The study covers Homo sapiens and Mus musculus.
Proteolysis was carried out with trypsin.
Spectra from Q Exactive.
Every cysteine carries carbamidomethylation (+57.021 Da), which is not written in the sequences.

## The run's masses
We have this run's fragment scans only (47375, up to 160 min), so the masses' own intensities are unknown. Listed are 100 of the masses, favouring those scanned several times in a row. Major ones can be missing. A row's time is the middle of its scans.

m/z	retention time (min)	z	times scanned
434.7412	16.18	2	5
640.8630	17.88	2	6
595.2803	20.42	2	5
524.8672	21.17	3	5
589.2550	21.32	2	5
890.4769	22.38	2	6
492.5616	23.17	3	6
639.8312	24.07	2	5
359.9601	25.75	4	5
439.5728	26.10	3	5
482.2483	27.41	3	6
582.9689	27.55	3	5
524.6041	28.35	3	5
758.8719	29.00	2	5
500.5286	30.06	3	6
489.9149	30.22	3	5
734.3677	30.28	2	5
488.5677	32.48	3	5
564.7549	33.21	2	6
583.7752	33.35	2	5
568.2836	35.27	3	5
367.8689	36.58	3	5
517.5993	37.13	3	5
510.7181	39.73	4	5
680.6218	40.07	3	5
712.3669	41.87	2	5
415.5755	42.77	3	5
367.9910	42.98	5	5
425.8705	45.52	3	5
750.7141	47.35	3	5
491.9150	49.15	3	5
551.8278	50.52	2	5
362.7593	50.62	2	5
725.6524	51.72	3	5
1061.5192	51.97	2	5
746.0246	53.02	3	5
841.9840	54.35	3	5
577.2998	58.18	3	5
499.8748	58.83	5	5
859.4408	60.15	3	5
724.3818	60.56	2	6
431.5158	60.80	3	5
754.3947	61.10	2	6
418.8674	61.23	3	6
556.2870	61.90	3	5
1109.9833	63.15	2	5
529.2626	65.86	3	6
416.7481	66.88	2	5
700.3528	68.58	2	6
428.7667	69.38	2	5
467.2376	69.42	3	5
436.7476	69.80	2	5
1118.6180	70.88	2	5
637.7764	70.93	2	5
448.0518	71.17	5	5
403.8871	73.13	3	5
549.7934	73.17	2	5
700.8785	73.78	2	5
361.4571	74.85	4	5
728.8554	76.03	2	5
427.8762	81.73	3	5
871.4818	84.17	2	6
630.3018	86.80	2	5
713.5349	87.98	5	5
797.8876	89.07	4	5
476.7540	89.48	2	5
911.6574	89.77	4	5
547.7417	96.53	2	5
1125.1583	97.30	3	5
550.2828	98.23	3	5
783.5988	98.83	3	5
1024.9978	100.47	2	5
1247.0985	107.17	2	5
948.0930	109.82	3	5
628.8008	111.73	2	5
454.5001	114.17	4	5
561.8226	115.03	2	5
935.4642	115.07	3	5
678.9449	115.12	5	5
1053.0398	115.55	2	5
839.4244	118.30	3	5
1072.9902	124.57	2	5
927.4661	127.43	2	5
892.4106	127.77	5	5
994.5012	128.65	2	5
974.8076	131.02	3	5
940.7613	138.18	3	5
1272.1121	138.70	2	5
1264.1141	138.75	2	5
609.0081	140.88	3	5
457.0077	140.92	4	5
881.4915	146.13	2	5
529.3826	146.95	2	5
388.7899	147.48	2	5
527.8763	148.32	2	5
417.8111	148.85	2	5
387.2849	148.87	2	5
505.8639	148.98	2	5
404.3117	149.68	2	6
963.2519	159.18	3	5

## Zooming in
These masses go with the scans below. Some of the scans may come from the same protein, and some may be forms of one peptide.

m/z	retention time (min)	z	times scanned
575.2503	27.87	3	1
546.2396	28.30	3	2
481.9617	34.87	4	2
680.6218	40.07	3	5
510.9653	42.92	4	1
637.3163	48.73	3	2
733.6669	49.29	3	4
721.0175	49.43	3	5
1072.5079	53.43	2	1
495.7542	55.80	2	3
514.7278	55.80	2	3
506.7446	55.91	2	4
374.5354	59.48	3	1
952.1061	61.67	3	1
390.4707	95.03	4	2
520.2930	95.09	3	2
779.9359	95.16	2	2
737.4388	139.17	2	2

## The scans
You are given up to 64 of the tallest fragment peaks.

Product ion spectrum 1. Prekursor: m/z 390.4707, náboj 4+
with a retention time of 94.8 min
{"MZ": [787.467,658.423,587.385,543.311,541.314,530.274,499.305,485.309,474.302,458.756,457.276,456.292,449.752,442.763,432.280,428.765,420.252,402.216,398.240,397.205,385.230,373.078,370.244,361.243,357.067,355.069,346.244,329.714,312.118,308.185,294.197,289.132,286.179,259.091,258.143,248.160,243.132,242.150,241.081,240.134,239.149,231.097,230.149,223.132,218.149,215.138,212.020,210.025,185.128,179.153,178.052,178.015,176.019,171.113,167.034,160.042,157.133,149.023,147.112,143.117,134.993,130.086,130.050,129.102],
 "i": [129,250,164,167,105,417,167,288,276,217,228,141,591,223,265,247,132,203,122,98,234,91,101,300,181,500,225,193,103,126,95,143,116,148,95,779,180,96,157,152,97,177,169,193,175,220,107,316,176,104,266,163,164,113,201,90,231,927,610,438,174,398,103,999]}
Peaks accounted for: 129.102 y(1)-H2O, 147.112 y(1), 449.752 y(8)-H2O++, 530.274 b(5), 130.086 y(1)-NH3, 474.302 y(4), 658.423 y(6), 385.230 y(7)-H2O++, 457.276 y(4)-NH3, 346.244 y(3), 458.756 y(8)++, 402.216 b(3), 329.714 y(6)++, 218.149 y(2), 587.385 y(5), 289.132 b(2), 456.292 y(4)-H2O, 787.467 y(7), 370.244 int(LQK), 242.150 int(LAG), 294.197 y(5)++
Sequence: CKLAGLEEALQKAK (secure)

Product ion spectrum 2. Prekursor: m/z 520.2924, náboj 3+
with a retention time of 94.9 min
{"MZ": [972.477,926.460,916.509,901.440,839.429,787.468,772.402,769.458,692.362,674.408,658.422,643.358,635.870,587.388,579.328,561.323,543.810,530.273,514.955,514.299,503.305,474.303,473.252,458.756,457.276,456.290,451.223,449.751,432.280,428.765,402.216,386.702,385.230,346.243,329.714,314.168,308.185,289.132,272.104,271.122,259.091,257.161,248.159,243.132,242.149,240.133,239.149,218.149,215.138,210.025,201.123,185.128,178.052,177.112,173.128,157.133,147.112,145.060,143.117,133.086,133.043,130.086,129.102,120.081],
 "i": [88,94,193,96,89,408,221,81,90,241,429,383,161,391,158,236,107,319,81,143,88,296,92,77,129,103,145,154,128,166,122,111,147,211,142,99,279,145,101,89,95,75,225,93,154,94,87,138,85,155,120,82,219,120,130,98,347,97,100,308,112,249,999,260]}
The same neutral mass as scan 1, at another charge and at about the same time. Recurring here: that scan's y(2), y(3), y(4), y(5), y(6), y(6)++, y(7) and y(8)++.
Peaks accounted for: 129.102 y(1)-H2O, 658.422 y(6), 787.468 y(7), 587.388 y(5), 643.358 b(6), 147.112 y(1), 530.273 b(5), 474.303 y(4), 130.086 y(1)-NH3, 772.402 b(7), 346.243 y(3), 916.509 y(8), 635.870 y(12)++, 579.328 y(11)++, 242.149 int(LQ), 449.751 y(8)-H2O++, 385.230 y(7)-H2O++, 451.223 b(8)++, 289.132 b(2), 329.714 y(6)++, 218.149 y(2), 457.276 y(4)-NH3, 402.216 b(3), 201.123 y(2)-NH3, 133.043 a(1), 386.702 b(7)++, 543.810 y(10)++, 456.290 y(4)-H2O, 272.104 b(2)-NH3, 314.168 int(EAL), 157.133 int(LA-CO), 901.440 b(8), 259.091 int(EE), 243.132 int(LE), 473.252 b(4), 271.122 b(2)-H2O, 972.477 b(9), 215.138 int(LE-CO), 185.128 int(LA), 769.458 y(7)-H2O, 458.756 y(8)++, 257.161 int(QK)
Sequence: CKLAGLEEALQKAK (secure)

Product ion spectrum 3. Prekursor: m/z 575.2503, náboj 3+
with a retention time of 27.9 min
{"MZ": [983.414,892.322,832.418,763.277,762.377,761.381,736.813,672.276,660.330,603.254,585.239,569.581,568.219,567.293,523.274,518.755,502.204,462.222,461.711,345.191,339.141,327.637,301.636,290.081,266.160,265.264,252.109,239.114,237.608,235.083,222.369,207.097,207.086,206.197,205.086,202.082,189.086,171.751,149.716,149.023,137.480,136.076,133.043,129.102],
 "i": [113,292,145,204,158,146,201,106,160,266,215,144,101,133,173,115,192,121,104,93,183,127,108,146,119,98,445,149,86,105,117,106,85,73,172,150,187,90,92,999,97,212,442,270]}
Peaks accounted for: 252.109 b(2), 133.043 immonium C(cam), 892.322 b(7), 603.254 b(5), 585.239 b(5)-H2O, 136.076 immonium Y, 763.277 b(6), 736.813 y(13)++, 502.204 b(4), 189.086 y(2)-H2O, 339.141 b(3), 523.274 y(5), 660.330 y(6), 202.082 int(NS), 239.114 int(TH), 290.081 int(CE), 761.381 y(7), 832.418 y(8), 569.581 precursor-NH3+++, 266.160 int(HK), 207.097 y(2), 235.083 b(2)-NH3
Sequence: HNSYTCEATHKTSTS (secure)

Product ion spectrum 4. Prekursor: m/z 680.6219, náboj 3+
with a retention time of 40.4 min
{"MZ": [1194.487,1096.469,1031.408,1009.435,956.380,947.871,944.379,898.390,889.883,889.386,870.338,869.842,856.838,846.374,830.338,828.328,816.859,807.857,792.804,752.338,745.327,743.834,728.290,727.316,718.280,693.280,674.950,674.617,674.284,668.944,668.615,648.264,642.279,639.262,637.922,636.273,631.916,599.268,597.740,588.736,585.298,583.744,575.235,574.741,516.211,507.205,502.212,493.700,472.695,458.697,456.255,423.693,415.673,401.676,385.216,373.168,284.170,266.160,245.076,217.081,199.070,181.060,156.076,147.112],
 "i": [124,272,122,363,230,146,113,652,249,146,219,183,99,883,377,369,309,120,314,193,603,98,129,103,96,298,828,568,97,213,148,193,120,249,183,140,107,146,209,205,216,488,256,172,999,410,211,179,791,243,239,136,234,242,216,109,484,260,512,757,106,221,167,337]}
Peaks accounted for: 516.211 b(8)++, 846.374 y(7), 674.950 precursor-NH3+++, 472.695 b(7)++, 217.081 a(2), 898.390 y(14)++, 745.327 y(6), 674.617 precursor-H2O+++, 245.076 b(2), 284.170 y(2), 507.205 b(8)-H2O++, 830.338 b(6), 828.328 b(13)++, 1009.435 y(8), 147.112 y(1), 792.804 b(12)++, 816.859 y(13)++, 693.280 b(5), 1096.469 y(9), 266.160 y(2)-H2O, 889.883 y(14)-NH3++, 639.262 b(10)-H2O++, 456.255 y(4), 415.673 b(6)++, 870.338 b(14)-NH3++, 385.216 y(3), 585.298 y(5), 597.740 b(9)++, 588.736 b(9)-H2O++, 648.264 b(10)++, 752.338 y(12)++, 869.842 b(14)-H2O++, 889.386 y(14)-H2O++, 423.693 y(7)++, 1194.487 b(9), 1031.408 b(8), 642.279 y(15)+++, 807.857 y(13)-H2O++, 944.379 b(7), 373.168 y(6)++, 727.316 y(6)-H2O, 674.284 y(11)++
Sequence: DEYERHNSYTCEATHK (secure)

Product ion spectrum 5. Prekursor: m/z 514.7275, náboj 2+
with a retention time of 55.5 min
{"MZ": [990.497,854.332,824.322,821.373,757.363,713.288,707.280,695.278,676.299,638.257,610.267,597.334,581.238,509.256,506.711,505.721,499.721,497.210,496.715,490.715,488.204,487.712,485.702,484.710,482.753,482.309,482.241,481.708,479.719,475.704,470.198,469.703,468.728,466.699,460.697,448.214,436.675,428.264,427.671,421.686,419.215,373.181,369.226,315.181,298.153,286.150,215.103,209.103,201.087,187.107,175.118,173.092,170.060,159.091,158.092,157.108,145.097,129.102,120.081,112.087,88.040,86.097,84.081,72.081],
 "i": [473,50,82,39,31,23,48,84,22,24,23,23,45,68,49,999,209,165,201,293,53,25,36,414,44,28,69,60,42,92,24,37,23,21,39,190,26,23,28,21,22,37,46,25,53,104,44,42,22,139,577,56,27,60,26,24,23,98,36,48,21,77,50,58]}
Peaks accounted for: 505.721 precursor-H2O++, 175.118 y(1), 448.214 y(4), 286.150 y(2)-H2O, 86.097 immonium L/I, 159.091 immonium W, 298.153 b(2)-NH3, 84.081 immonium K-NH3, 854.332 b(7), 707.280 b(6)-H2O, 112.087 immonium R-NH3, 581.238 b(4), 373.181 y(3)-H2O, 427.671 b(7)++, 158.092 y(1)-NH3, 315.181 b(2), 157.108 y(1)-H2O, 638.257 b(5), 610.267 a(5), 428.264 b(3), 421.686 y(7)++
Sequence: WKIDGSER and a calcium ion in place of two protons (+37.947 Da), position not fixed by the fragments (probable)

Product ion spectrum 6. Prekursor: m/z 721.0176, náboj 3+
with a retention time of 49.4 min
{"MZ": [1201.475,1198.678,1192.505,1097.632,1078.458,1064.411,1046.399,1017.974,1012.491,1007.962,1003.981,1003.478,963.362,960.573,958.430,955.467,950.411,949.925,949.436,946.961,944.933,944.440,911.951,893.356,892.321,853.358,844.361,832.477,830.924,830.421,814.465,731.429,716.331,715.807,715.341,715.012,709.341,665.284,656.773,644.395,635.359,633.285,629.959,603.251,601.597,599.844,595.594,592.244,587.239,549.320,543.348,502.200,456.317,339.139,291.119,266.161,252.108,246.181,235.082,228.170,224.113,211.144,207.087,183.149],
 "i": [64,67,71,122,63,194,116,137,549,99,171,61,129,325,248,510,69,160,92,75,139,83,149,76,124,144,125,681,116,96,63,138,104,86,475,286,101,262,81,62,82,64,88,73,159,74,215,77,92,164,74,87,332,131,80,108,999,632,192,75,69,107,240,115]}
Compared with scan 3, this peptide measures about 437.30 Da heavier. The peaks in common include that scan's b(2), b(3), b(4), b(5) and b(7). Shifted by that mass, divided by the ion's charge: scan 3's y(2) to 644.395 (y(6) here), y(5) to 960.573 (y(9) here), y(6) to 1097.632 (y(10) here), y(7) to 1198.678 (y(11) here), y(13)++ to 955.467 (y(17)++ here).
Peaks accounted for: 252.108 b(2), 832.477 y(8), 246.181 y(2), 1012.491 y(18)++, 955.467 y(17)++, 715.341 precursor-NH3+++, 456.317 y(4), 960.573 y(9), 715.012 precursor-H2O+++, 665.284 b(11)++, 958.430 b(17)++, 1064.411 b(9), 235.082 b(2)-NH3, 1003.981 y(18)-NH3++, 549.320 y(10)++, 949.925 b(17)-NH3++, 911.951 y(16)++, 853.358 b(15)++, 731.429 y(7), 339.139 b(3), 963.362 b(8), 844.361 b(15)-H2O++, 892.321 b(7), 1097.632 y(10), 830.924 y(15)++ iso1, 1046.399 b(9)-H2O, 183.149 int(PI-CO), 266.161 int(HK), 211.144 int(PI), 1007.962 b(18)++, 830.421 y(15)++, 949.436 b(17)-H2O++, 502.200 b(4), 715.807 b(12)++, 635.359 y(12)++, 656.773 b(11)-NH3++, 228.170 y(2)-H2O, 946.961 y(17)-NH3++, 599.844 y(11)++, 543.348 y(5), 603.251 b(5), 224.113 a(2), 1198.678 y(11), 1201.475 b(10), 814.465 y(8)-H2O, 644.395 y(6), 1003.478 y(18)-H2O++
Sequence: HNSYTCEATHKTSTSPIVK (secure)

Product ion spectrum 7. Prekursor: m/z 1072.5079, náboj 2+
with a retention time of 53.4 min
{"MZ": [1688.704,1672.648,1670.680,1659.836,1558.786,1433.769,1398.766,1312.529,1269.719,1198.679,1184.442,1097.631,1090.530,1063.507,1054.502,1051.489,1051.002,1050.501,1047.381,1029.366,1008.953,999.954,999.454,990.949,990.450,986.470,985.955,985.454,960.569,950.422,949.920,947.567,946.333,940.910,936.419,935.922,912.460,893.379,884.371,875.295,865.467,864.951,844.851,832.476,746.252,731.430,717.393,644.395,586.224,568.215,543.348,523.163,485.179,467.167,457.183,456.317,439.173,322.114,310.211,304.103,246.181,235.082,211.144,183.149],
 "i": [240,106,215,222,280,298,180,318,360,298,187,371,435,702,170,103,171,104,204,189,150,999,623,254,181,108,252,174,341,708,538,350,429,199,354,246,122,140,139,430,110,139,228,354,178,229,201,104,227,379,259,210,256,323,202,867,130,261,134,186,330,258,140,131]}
Compared with scan 6, this peptide measures about 17.03 Da lighter. Recurring here: scan 6's y(4), y(5), y(6), y(7), y(8), y(9), y(10) and y(11). Shifted by that mass: that scan's b(2) to 235.082, b(3) to 322.114, b(4) to 485.179, b(5) to 586.224, b(7) to 875.295.
Peaks accounted for: 999.954 b(18)++ iso1, 456.317 y(4), 950.422 b(17)++ iso1, 1063.507 precursor-H2O++, 999.454 b(18)++, 949.920 b(17)++, 875.295 b(7), 946.333 b(8), 568.215 b(5)-H2O, 1097.631 y(10), 1269.719 y(12), 832.476 y(8), 960.569 y(9), 246.181 y(2), 467.167 b(4)-H2O, 1312.529 b(11), 1198.679 y(11), 1558.786 y(14), 322.114 b(3), 543.348 y(5), 235.082 b(2), 485.179 b(4), 990.949 b(18)-NH3++, 1688.704 b(15), 731.430 y(7), 844.851 b(15)++, 586.224 b(5), 1659.836 y(15), 1670.680 b(15)-H2O, 1047.381 b(9), 457.183 a(4), 940.910 b(17)-H2O++, 1029.366 b(9)-H2O, 1184.442 b(10), 304.103 b(3)-H2O, 990.450 b(18)-H2O++, 1398.766 y(13), 746.252 b(6), 893.379 b(16)++, 211.144 int(PI), 884.371 b(16)-H2O++, 310.211 int(PIV), 183.149 int(PI-CO), 644.395 y(6)
Sequence: HN[Ammonia-loss]SYTCEATHKTSTSPIVK (favoured)

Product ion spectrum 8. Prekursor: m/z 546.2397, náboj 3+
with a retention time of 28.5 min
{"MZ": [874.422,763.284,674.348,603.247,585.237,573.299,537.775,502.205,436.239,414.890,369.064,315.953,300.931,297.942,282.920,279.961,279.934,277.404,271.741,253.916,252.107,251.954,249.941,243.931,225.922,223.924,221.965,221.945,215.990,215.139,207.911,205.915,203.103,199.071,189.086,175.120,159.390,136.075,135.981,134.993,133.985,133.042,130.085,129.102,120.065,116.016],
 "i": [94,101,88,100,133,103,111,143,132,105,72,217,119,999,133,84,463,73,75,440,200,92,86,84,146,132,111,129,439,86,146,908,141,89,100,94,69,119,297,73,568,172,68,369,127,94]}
Compared with scan 3, this peptide measures about 87.03 Da lighter. Shared peaks include scan 3's b(2), b(4), b(5) and b(6). Shifted by that mass: that scan's y(2) to 120.065 (y(1) here), y(5) to 436.239 (y(4) here), y(6) to 573.299 (y(5) here), y(7) to 674.348 (y(6) here).
Peaks accounted for: 252.107 b(2), 133.042 immonium C(cam), 502.205 b(4), 585.237 b(5)-H2O, 436.239 y(4), 120.065 y(1), 136.075 immonium Y, 573.299 y(5), 763.284 b(6), 603.247 b(5), 189.086 y(2)-H2O, 874.422 y(8), 674.348 y(6)
Sequence: HNSYTCEATHKTST (secure)

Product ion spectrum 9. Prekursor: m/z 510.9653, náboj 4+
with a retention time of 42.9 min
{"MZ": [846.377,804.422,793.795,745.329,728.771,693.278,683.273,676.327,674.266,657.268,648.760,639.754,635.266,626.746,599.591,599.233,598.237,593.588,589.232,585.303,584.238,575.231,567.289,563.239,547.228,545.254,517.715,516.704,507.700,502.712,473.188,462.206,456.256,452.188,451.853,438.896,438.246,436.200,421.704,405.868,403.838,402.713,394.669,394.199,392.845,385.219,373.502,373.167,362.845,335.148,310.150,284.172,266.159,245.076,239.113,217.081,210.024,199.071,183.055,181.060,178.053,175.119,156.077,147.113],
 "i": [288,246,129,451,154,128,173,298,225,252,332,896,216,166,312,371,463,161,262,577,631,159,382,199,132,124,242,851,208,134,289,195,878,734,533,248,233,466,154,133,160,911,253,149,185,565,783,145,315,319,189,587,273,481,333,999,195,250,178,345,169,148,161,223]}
Compared with scan 4, the neutral mass is about 0.99 Da heavier. Recurring here: scan 4's y(1), y(2), y(3), y(4), y(5), y(6), y(6)++ and y(7). Shifted by that mass, divided by the ion's charge: scan 4's b(7)++ to 473.188, b(8)++ to 516.704, b(9)++ to 598.237, b(10)++ to 648.760.
Peaks accounted for: 217.081 a(2), 639.754 b(10)-H2O++, 456.256 y(4), 516.704 b(8)++, 284.172 y(2), 585.303 y(5), 385.219 y(3), 245.076 b(2), 598.237 b(9)++, 745.329 y(6), 567.289 y(5)-H2O, 239.113 int(TH), 648.760 b(10)++, 599.591 y(14)+++, 473.188 b(7)++, 846.377 y(7), 266.159 y(2)-H2O, 589.232 b(9)-H2O++, 438.246 y(4)-H2O, 147.113 y(1), 507.700 b(8)-H2O++, 310.150 int(ATH), 728.771 b(11)++, 373.167 y(6)++, 693.278 b(5)
Sequence: DEYERHN[Deamidated]SYTCEATHK (probable)

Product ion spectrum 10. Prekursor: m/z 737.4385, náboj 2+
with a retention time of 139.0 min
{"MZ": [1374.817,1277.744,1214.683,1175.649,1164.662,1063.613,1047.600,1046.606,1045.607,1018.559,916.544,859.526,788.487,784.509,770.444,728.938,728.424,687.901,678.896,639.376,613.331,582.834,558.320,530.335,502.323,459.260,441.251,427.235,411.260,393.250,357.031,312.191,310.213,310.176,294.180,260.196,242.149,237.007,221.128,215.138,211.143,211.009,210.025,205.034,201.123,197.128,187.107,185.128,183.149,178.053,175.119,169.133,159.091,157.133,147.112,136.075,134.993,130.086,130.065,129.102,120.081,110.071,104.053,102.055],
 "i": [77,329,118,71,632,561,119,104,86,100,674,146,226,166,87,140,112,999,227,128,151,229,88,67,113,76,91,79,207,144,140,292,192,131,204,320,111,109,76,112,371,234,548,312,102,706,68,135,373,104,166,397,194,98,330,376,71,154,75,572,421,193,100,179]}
Peaks accounted for: 687.901 y(13)++, 197.128 b(2), 916.544 y(9), 1164.662 y(11), 129.102 y(1)-H2O, 1063.613 y(10), 120.081 immonium F, 169.133 a(2), 183.149 int(PL-CO), 211.143 int(PL), 147.112 y(1), 1277.744 y(12), 260.196 y(2), 312.191 int(PLT), 582.834 y(11)++, 678.896 y(13)-H2O++, 788.487 y(7), 411.260 b(4), 294.180 int(PLT-H2O), 310.213 b(3), 102.055 immonium E, 130.086 y(1)-NH3, 859.526 y(8), 393.250 b(4)-H2O, 639.376 y(12)++, 1047.600 y(10)-H2O iso2, 1214.683 b(12), 502.323 y(4), 215.138 int(LT), 728.424 precursor-H2O++, 1046.606 y(10)-H2O iso1, 1045.607 y(10)-H2O, 459.260 int(PLTF)
Sequence: VPLTFGAGTKLELK (secure)

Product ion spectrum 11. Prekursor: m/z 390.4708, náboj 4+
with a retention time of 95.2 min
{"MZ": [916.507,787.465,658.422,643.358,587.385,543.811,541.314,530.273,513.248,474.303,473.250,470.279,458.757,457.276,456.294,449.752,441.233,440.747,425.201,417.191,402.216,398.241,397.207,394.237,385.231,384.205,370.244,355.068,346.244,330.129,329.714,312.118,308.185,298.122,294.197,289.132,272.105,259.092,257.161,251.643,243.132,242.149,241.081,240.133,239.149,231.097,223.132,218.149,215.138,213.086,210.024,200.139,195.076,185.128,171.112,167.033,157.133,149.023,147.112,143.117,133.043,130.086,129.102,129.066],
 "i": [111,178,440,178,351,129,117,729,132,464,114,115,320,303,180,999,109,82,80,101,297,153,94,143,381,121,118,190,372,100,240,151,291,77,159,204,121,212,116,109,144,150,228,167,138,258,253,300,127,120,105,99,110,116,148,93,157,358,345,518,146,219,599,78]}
The same precursor as scan 1 and at about the same time. The peaks in common include that scan's y(3), y(4), y(5), y(5)++, y(6), y(6)++, y(7) and y(8)++.
Peaks accounted for: 449.752 y(8)-H2O++, 530.273 b(5), 129.102 y(1)-H2O, 143.117 int(GL-CO), 474.303 y(4), 658.422 y(6), 385.231 y(7)-H2O++, 346.244 y(3), 587.385 y(5), 147.112 y(1), 458.757 y(8)++, 457.276 y(4)-NH3, 218.149 y(2), 402.216 b(3), 231.097 int(EE-CO), 329.714 y(6)++, 241.081 int(EE-H2O), 130.086 y(1)-NH3, 259.092 int(EE), 289.132 b(2), 456.294 y(4)-H2O, 787.465 y(7), 643.358 b(6), 294.197 y(5)++, 157.133 int(LA-CO), 312.118 int(EEA-H2O), 242.149 int(LQ), 171.112 int(GL), 133.043 a(1), 243.132 int(LE), 394.237 y(7)++, 513.248 b(5)-NH3, 543.811 y(10)++, 215.138 int(LE-CO), 272.105 b(2)-NH3, 384.205 b(3)-H2O, 370.244 int(LQK), 185.128 int(LA), 257.161 int(QK), 473.250 b(4), 916.507 y(8), 330.129 int(EEA), 200.139 y(2)-H2O, 129.066 int(AG)
Sequence: CKLAGLEEALQKAK (secure)

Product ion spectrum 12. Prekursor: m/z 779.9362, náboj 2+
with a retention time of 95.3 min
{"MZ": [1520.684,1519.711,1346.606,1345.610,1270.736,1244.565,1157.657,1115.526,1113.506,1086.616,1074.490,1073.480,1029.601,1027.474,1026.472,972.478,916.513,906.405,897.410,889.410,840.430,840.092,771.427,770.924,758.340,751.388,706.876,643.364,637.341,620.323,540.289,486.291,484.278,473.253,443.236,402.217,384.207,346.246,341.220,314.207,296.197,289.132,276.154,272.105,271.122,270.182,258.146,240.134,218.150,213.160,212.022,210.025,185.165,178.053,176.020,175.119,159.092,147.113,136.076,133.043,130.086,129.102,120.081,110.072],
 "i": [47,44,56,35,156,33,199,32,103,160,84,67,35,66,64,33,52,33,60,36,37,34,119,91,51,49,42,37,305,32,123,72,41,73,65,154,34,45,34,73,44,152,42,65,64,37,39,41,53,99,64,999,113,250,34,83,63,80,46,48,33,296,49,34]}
The same neutral mass as scan 2, in a different charge state and at about the same time. The peaks in common include that scan's b(3), b(4), b(6), b(9), y(1), y(2), y(3) and y(8).
Peaks accounted for: 129.102 y(1)-H2O, 1157.657 y(11), 1086.616 y(10), 1270.736 y(12), 402.217 b(3), 289.132 b(2), 771.427 precursor-NH3++, 770.924 precursor-H2O++, 147.113 y(1), 473.253 b(4), 272.105 b(2)-NH3, 271.122 b(2)-H2O, 218.150 y(2), 916.513 y(8), 133.043 a(1), 346.246 y(3), 706.876 b(13)++, 643.364 b(6), 1029.601 y(9), 384.207 b(3)-H2O, 130.086 y(1)-NH3, 972.478 b(9)
Sequence: CKLAGLEEALQKAK (secure)

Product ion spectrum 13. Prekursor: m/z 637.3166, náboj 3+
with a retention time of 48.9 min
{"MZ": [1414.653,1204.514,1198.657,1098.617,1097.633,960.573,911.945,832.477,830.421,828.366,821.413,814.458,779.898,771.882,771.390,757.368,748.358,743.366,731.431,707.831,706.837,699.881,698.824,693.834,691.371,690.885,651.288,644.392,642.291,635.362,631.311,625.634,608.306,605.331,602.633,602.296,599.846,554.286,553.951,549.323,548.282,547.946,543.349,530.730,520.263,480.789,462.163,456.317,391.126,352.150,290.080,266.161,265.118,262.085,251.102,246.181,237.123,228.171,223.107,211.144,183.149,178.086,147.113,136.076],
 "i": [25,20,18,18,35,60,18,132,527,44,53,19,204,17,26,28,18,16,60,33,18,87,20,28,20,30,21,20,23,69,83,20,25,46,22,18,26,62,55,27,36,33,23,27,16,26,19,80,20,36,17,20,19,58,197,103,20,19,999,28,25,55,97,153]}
Compared with scan 6, the neutral mass is about 251.10 Da lighter. Recurring here: scan 6's y(8), y(9), y(10), y(10)++, y(11)++, y(12)++, y(15)++ and y(16)++. Shifted by that mass: scan 6's b(4) to 251.102 (b(2) here), b(5) to 352.150 (b(3) here).
Peaks accounted for: 223.107 a(2), 830.421 y(15)++, 779.898 y(14)++, 251.102 b(2), 136.076 immonium Y, 832.477 y(8), 246.181 y(2), 147.113 y(1), 699.881 y(13)++, 631.311 precursor-H2O+++, 456.317 y(4), 635.362 y(12)++, 554.286 y(15)+++ iso1, 960.573 y(9), 731.431 y(7), 262.085 int(TC), 553.951 y(15)+++, 821.413 y(15)-H2O++, 352.150 b(3), 1097.633 y(10), 690.885 y(13)-H2O++, 211.144 int(PI), 549.323 y(10)++, 530.730 b(9)-H2O++, 480.789 y(9)++, 599.846 y(11)++, 771.390 y(14)-NH3++, 608.306 y(16)+++, 183.149 int(PI-CO), 543.349 y(5), 644.392 y(6), 237.123 int(YT-CO), 391.126 int(TCE), 691.371 y(13)-NH3++, 266.161 int(HK), 814.458 y(8)-H2O, 228.171 y(2)-H2O, 462.163 int(TCEA), 265.118 int(YT), 911.945 y(16)++, 290.080 int(CE)
Sequence: SYTCEATHKTSTSPIVK (secure)

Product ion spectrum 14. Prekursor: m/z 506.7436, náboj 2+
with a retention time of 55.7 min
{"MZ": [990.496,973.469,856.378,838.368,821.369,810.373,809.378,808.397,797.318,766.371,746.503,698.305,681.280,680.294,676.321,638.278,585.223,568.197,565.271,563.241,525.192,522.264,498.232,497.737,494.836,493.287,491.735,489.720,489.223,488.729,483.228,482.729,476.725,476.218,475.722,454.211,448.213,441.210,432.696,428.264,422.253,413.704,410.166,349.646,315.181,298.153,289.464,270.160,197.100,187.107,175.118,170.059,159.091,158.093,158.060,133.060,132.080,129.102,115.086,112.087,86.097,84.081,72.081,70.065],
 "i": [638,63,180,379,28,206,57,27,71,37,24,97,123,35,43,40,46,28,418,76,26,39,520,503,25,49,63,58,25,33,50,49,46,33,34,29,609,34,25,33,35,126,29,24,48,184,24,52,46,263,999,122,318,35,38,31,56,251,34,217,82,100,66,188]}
Compared with scan 5, this peptide measures about 15.97 Da lighter. Recurring here: that scan's b(2), b(3), y(1) and y(4). Moved by the same mass, divided by the ion's charge: that scan's b(4) to 565.271, b(7) to 838.368, y(7)++ to 413.704.
Peaks accounted for: 175.118 y(1), 448.213 y(4), 498.232 precursor-NH3++, 497.737 precursor-H2O++, 565.271 b(4), 838.368 b(7), 159.091 immonium W, 112.087 immonium R-NH3, 810.373 a(7), 298.153 b(2)-NH3, 413.704 y(7)++, 681.280 y(6)-NH3, 84.081 immonium K-NH3, 698.305 y(6), 86.097 immonium L/I, 809.378 y(7)-NH3, 315.181 b(2), 585.223 y(5), 158.093 y(1)-NH3, 680.294 y(6)-H2O, 428.264 b(3), 568.197 y(5)-NH3, 808.397 y(7)-H2O
Sequence: WKIDGSER with a sodium ion in place of a proton (+21.982 Da) (unlocalised) (probable)

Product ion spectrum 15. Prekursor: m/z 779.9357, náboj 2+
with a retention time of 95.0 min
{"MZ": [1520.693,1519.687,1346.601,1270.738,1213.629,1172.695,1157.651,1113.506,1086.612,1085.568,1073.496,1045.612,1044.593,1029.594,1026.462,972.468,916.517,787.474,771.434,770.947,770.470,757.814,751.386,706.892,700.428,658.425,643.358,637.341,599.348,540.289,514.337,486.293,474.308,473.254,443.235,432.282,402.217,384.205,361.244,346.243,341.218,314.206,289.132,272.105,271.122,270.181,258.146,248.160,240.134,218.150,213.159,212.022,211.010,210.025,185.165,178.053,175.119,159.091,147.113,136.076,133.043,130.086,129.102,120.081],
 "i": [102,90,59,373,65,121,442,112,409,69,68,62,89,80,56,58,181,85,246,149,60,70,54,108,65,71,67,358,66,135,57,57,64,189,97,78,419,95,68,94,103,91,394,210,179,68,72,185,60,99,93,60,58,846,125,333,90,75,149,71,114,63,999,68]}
Same precursor as scan 12 and at about the same time. Shared peaks include scan 12's y(1), y(2), y(3), y(8), y(9), y(10), y(11) and y(12).
Peaks accounted for: 129.102 y(1)-H2O, 1157.651 y(11), 402.217 b(3), 1086.612 y(10), 289.132 b(2), 1270.738 y(12), 272.105 b(2)-NH3, 473.254 b(4), 916.517 y(8), 271.122 b(2)-H2O, 147.113 y(1), 133.043 a(1), 218.150 y(2), 384.205 b(3)-H2O, 346.243 y(3), 787.474 y(7), 1029.594 y(9), 658.425 y(6), 1085.568 b(10), 643.358 b(6), 1213.629 b(11), 474.308 y(4), 130.086 y(1)-NH3
Sequence: CKLAGLEEALQKAK (secure)
Further peaks fit a co-eluting peptide: SGLKKQELLEALTK [z=2] - 248.160 y(2), 258.146 b(3), 361.244 y(3), 432.282 y(4), 514.337 b(5), 771.434 b(7), 1044.593 y(9), 1172.695 y(10)

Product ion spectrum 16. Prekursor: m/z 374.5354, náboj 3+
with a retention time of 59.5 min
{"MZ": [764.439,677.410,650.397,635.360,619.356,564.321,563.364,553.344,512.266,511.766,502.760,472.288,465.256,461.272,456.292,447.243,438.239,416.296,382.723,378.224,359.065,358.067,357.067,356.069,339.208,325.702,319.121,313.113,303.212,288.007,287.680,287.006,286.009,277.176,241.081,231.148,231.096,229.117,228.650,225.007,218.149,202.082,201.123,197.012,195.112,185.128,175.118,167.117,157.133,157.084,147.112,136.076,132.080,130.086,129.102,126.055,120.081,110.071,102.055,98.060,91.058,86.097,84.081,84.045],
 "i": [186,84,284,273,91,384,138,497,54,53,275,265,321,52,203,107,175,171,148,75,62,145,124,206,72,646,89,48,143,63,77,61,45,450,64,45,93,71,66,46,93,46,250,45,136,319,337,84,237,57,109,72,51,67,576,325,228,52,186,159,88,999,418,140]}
Peaks accounted for: 86.097 immonium L/I, 84.081 immonium K-NH3, 175.118 y(1), 502.760 y(8)-H2O++, 201.123 a(2), 120.081 immonium F, 764.439 y(6), 102.055 immonium E, 438.239 y(7)-H2O++, 416.296 y(3), 382.723 y(6)++, 303.212 y(2), 84.045 immonium E-H2O, 563.364 y(4), 447.243 y(7)++, 677.410 y(5), 339.208 y(5)++, 229.117 b(2), 512.266 y(8)++ iso1, 511.766 y(8)++
Sequence: VEESNFLKR (secure)

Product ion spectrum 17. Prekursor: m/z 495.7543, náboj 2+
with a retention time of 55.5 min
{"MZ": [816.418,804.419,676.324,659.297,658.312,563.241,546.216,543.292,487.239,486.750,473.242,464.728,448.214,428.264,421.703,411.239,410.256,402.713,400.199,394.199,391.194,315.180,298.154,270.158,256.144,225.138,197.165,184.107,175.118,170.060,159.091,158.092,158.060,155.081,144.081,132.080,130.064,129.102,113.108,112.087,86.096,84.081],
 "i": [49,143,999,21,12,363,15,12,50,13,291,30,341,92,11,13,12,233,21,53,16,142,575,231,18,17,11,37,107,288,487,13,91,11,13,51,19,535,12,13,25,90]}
Relative to scan 14, this peptide measures about 21.98 Da lighter. The peaks in common include that scan's b(2), b(3), y(1) and y(4). Moved by the same mass, divided by the ion's charge: scan 14's b(4) to 543.292, y(5) to 563.241, y(6) to 676.324, y(7)++ to 402.713.
Peaks accounted for: 676.324 y(6), 298.154 b(2)-NH3, 159.091 immonium W, 563.241 y(5), 448.214 y(4), 402.713 y(7)++, 804.419 y(7), 315.180 b(2), 175.118 y(1), 428.264 b(3), 84.081 immonium K-NH3, 394.199 y(7)-NH3++, 487.239 precursor-NH3++, 86.096 immonium L/I, 659.297 y(6)-NH3, 391.194 y(3), 546.216 y(5)-NH3, 158.092 y(1)-NH3, 411.239 b(3)-NH3, 486.750 precursor-H2O++, 112.087 immonium R-NH3, 658.312 y(6)-H2O, 543.292 b(4), 410.256 b(3)-H2O
Sequence: WKIDGSER (secure)

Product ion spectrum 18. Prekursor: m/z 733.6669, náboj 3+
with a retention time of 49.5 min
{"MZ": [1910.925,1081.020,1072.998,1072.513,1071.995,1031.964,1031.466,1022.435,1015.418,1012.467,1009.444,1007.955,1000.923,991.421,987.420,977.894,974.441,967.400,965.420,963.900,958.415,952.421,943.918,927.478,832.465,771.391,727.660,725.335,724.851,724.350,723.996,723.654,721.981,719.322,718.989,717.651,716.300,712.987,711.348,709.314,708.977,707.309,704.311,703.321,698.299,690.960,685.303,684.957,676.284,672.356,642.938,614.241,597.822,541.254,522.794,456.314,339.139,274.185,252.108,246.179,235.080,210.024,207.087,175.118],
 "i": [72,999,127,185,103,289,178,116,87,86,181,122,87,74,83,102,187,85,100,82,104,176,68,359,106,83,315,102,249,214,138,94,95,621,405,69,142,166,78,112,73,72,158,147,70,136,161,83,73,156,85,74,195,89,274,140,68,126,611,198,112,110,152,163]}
Peaks accounted for: 252.108 b(2), 727.660 precursor-H2O+++, 1031.964 y(18)++ iso1, 246.179 y(2), 974.441 y(17)++, 1031.466 y(18)++, 456.314 y(4), 235.080 b(2)-NH3, 832.465 y(8), 965.420 y(17)-H2O++, 339.139 b(3)
Sequence: HNSYTCEATHKTSTSPIVK with a potassium ion in place of a proton (+37.956 Da); the site is not settled (uncertain)

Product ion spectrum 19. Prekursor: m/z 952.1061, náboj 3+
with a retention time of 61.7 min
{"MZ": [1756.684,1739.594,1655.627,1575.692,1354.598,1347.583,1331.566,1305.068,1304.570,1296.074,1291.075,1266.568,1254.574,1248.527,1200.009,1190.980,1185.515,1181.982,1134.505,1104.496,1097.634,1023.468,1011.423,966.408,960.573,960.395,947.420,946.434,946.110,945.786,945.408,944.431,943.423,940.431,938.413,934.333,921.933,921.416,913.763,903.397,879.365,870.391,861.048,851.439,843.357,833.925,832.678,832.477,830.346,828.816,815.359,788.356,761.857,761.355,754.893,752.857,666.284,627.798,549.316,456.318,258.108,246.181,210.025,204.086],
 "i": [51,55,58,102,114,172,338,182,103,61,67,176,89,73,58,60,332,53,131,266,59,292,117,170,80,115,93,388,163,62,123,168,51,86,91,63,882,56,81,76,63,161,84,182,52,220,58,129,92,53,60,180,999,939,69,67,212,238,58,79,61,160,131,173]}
Relative to scan 6, this peptide measures about 693.27 Da heavier. Shared peaks include that scan's y(2), y(4), y(8), y(9), y(10) and y(10)++. Moved by the same mass, divided by the ion's charge: that scan's b(15)++ to 1200.009 (b(20)++ here), b(17)++ to 1305.068 (b(22)++ here), b(18)++ to 1354.598 (b(23)++ here).
Peaks accounted for: 946.434 precursor-NH3+++, 1305.068 b(22)++, 946.110 precursor-H2O+++, 246.181 y(2), 832.477 y(8), 1354.598 b(23)++, 830.346 b(6), 913.763 y(23)+++, 960.573 y(9), 456.318 y(4), 1248.527 b(21)++, 1296.074 b(22)-H2O++, 1190.980 b(20)-H2O++, 1097.634 y(10), 1200.009 b(20)++, 549.316 y(10)++, 828.816 b(13)++
Sequence: DEYERHN[Deamidated]SYTCEATHKTSTSPIVK (favoured) / DEYERHNSYTCEATHKTSTSPIVK picked at isotope +1 (outside chance)
The 1 Da shift has two readings: isotope or deamidation.

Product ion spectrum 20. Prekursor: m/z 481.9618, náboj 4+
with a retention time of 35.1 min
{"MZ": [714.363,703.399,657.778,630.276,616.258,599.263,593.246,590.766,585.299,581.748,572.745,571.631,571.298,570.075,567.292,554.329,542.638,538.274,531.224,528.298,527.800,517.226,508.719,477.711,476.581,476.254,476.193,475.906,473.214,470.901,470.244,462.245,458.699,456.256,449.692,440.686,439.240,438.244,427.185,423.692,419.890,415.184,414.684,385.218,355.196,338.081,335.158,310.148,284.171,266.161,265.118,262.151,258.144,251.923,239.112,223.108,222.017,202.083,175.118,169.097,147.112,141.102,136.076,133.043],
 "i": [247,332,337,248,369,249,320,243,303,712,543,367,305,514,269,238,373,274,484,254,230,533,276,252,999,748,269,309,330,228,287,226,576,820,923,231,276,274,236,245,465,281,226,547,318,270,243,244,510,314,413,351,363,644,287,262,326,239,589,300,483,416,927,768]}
Against scan 4, the neutral mass is about 115.03 Da lighter. Shared peaks include scan 4's y(1), y(2), y(3), y(4), y(5) and y(7)++. Shifted by that mass, divided by the ion's charge: scan 4's b(7)++ to 415.184 (b(6)++ here), b(8)++ to 458.699 (b(7)++ here).
Peaks accounted for: 136.076 immonium Y, 449.692 b(7)-H2O++, 456.256 y(4), 133.043 immonium C(cam), 581.748 b(9)-H2O++, 458.699 b(7)++, 385.218 y(3), 284.171 y(2), 531.224 b(8)-H2O++, 147.112 y(1), 265.118 a(2), 266.161 y(2)-H2O, 585.299 y(5), 239.112 b(5)+++, 415.184 b(6)++, 438.244 y(4)-H2O, 567.292 y(5)-H2O, 477.711 precursor-NH3++++, 599.263 y(14)+++, 423.692 y(7)++, 310.148 int(ATH), 414.684 y(7)-H2O++
Sequence: EYERHNSYTCEATHK (secure)

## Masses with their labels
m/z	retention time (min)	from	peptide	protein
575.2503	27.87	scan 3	HNSYTCEATHKTSTS	IgE L chain kappa (A0A0D5ZY64)
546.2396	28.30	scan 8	HNSYTCEATHKTST	IgE L chain kappa (A0A0D5ZY64)
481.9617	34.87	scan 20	EYERHNSYTCEATHK	IgE L chain kappa (A0A0D5ZY64)
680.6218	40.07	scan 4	DEYERHNSYTCEATHK	IgE L chain kappa (A0A0D5ZY64)
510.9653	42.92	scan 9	DEYERHN[Deamidated]SYTCEATHK	IgE L chain kappa (A0A0D5ZY64)
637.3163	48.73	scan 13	SYTCEATHKTSTSPIVK	IgE L chain kappa (A0A0D5ZY64)
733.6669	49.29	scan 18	HNSYTCEATHKTSTSPIVK with a potassium ion in place of a proton (+37.956 Da); the site is not settled (only a guess)	IgE L chain kappa (A0A0D5ZY64), if the peptide is right
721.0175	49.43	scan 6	HNSYTCEATHKTSTSPIVK	IgE L chain kappa (A0A0D5ZY64)
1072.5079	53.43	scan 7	HN[Ammonia-loss]SYTCEATHKTSTSPIVK (uncertain)	IgE L chain kappa (A0A0D5ZY64), if the peptide is right
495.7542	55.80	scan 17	WKIDGSER	IgE L chain kappa (A0A0D5ZY64)
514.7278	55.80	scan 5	WKIDGSER, carrying a calcium ion in place of two protons (+37.947 Da) at an undetermined site	IgE L chain kappa (A0A0D5ZY64)
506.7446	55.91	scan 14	WKIDGSER plus a sodium ion in place of a proton (+21.982 Da), site not determined	IgE L chain kappa (A0A0D5ZY64)
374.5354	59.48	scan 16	VEESNFLKR	-
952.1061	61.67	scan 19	DEYERHN[Deamidated]SYTCEATHKTSTSPIVK (uncertain)	IgE L chain kappa (A0A0D5ZY64), if the peptide is right
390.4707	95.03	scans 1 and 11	CKLAGLEEALQKAK	-
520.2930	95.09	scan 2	CKLAGLEEALQKAK	-
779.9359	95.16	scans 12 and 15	CKLAGLEEALQKAK	-
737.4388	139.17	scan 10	VPLTFGAGTKLELK	IgE L chain kappa (A0A0D5ZY64)

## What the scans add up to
- Scans 3, 4, 5, 6, 8, 9, 10, 13, 14, 17 and 20: 8 peptides of IgE L chain kappa (A0A0D5ZY64, Mus musculus). These scans cover residues 118-131, 172-179 and 208-231 of its 238 residues. Scans 7, 18 and 19 may belong here too.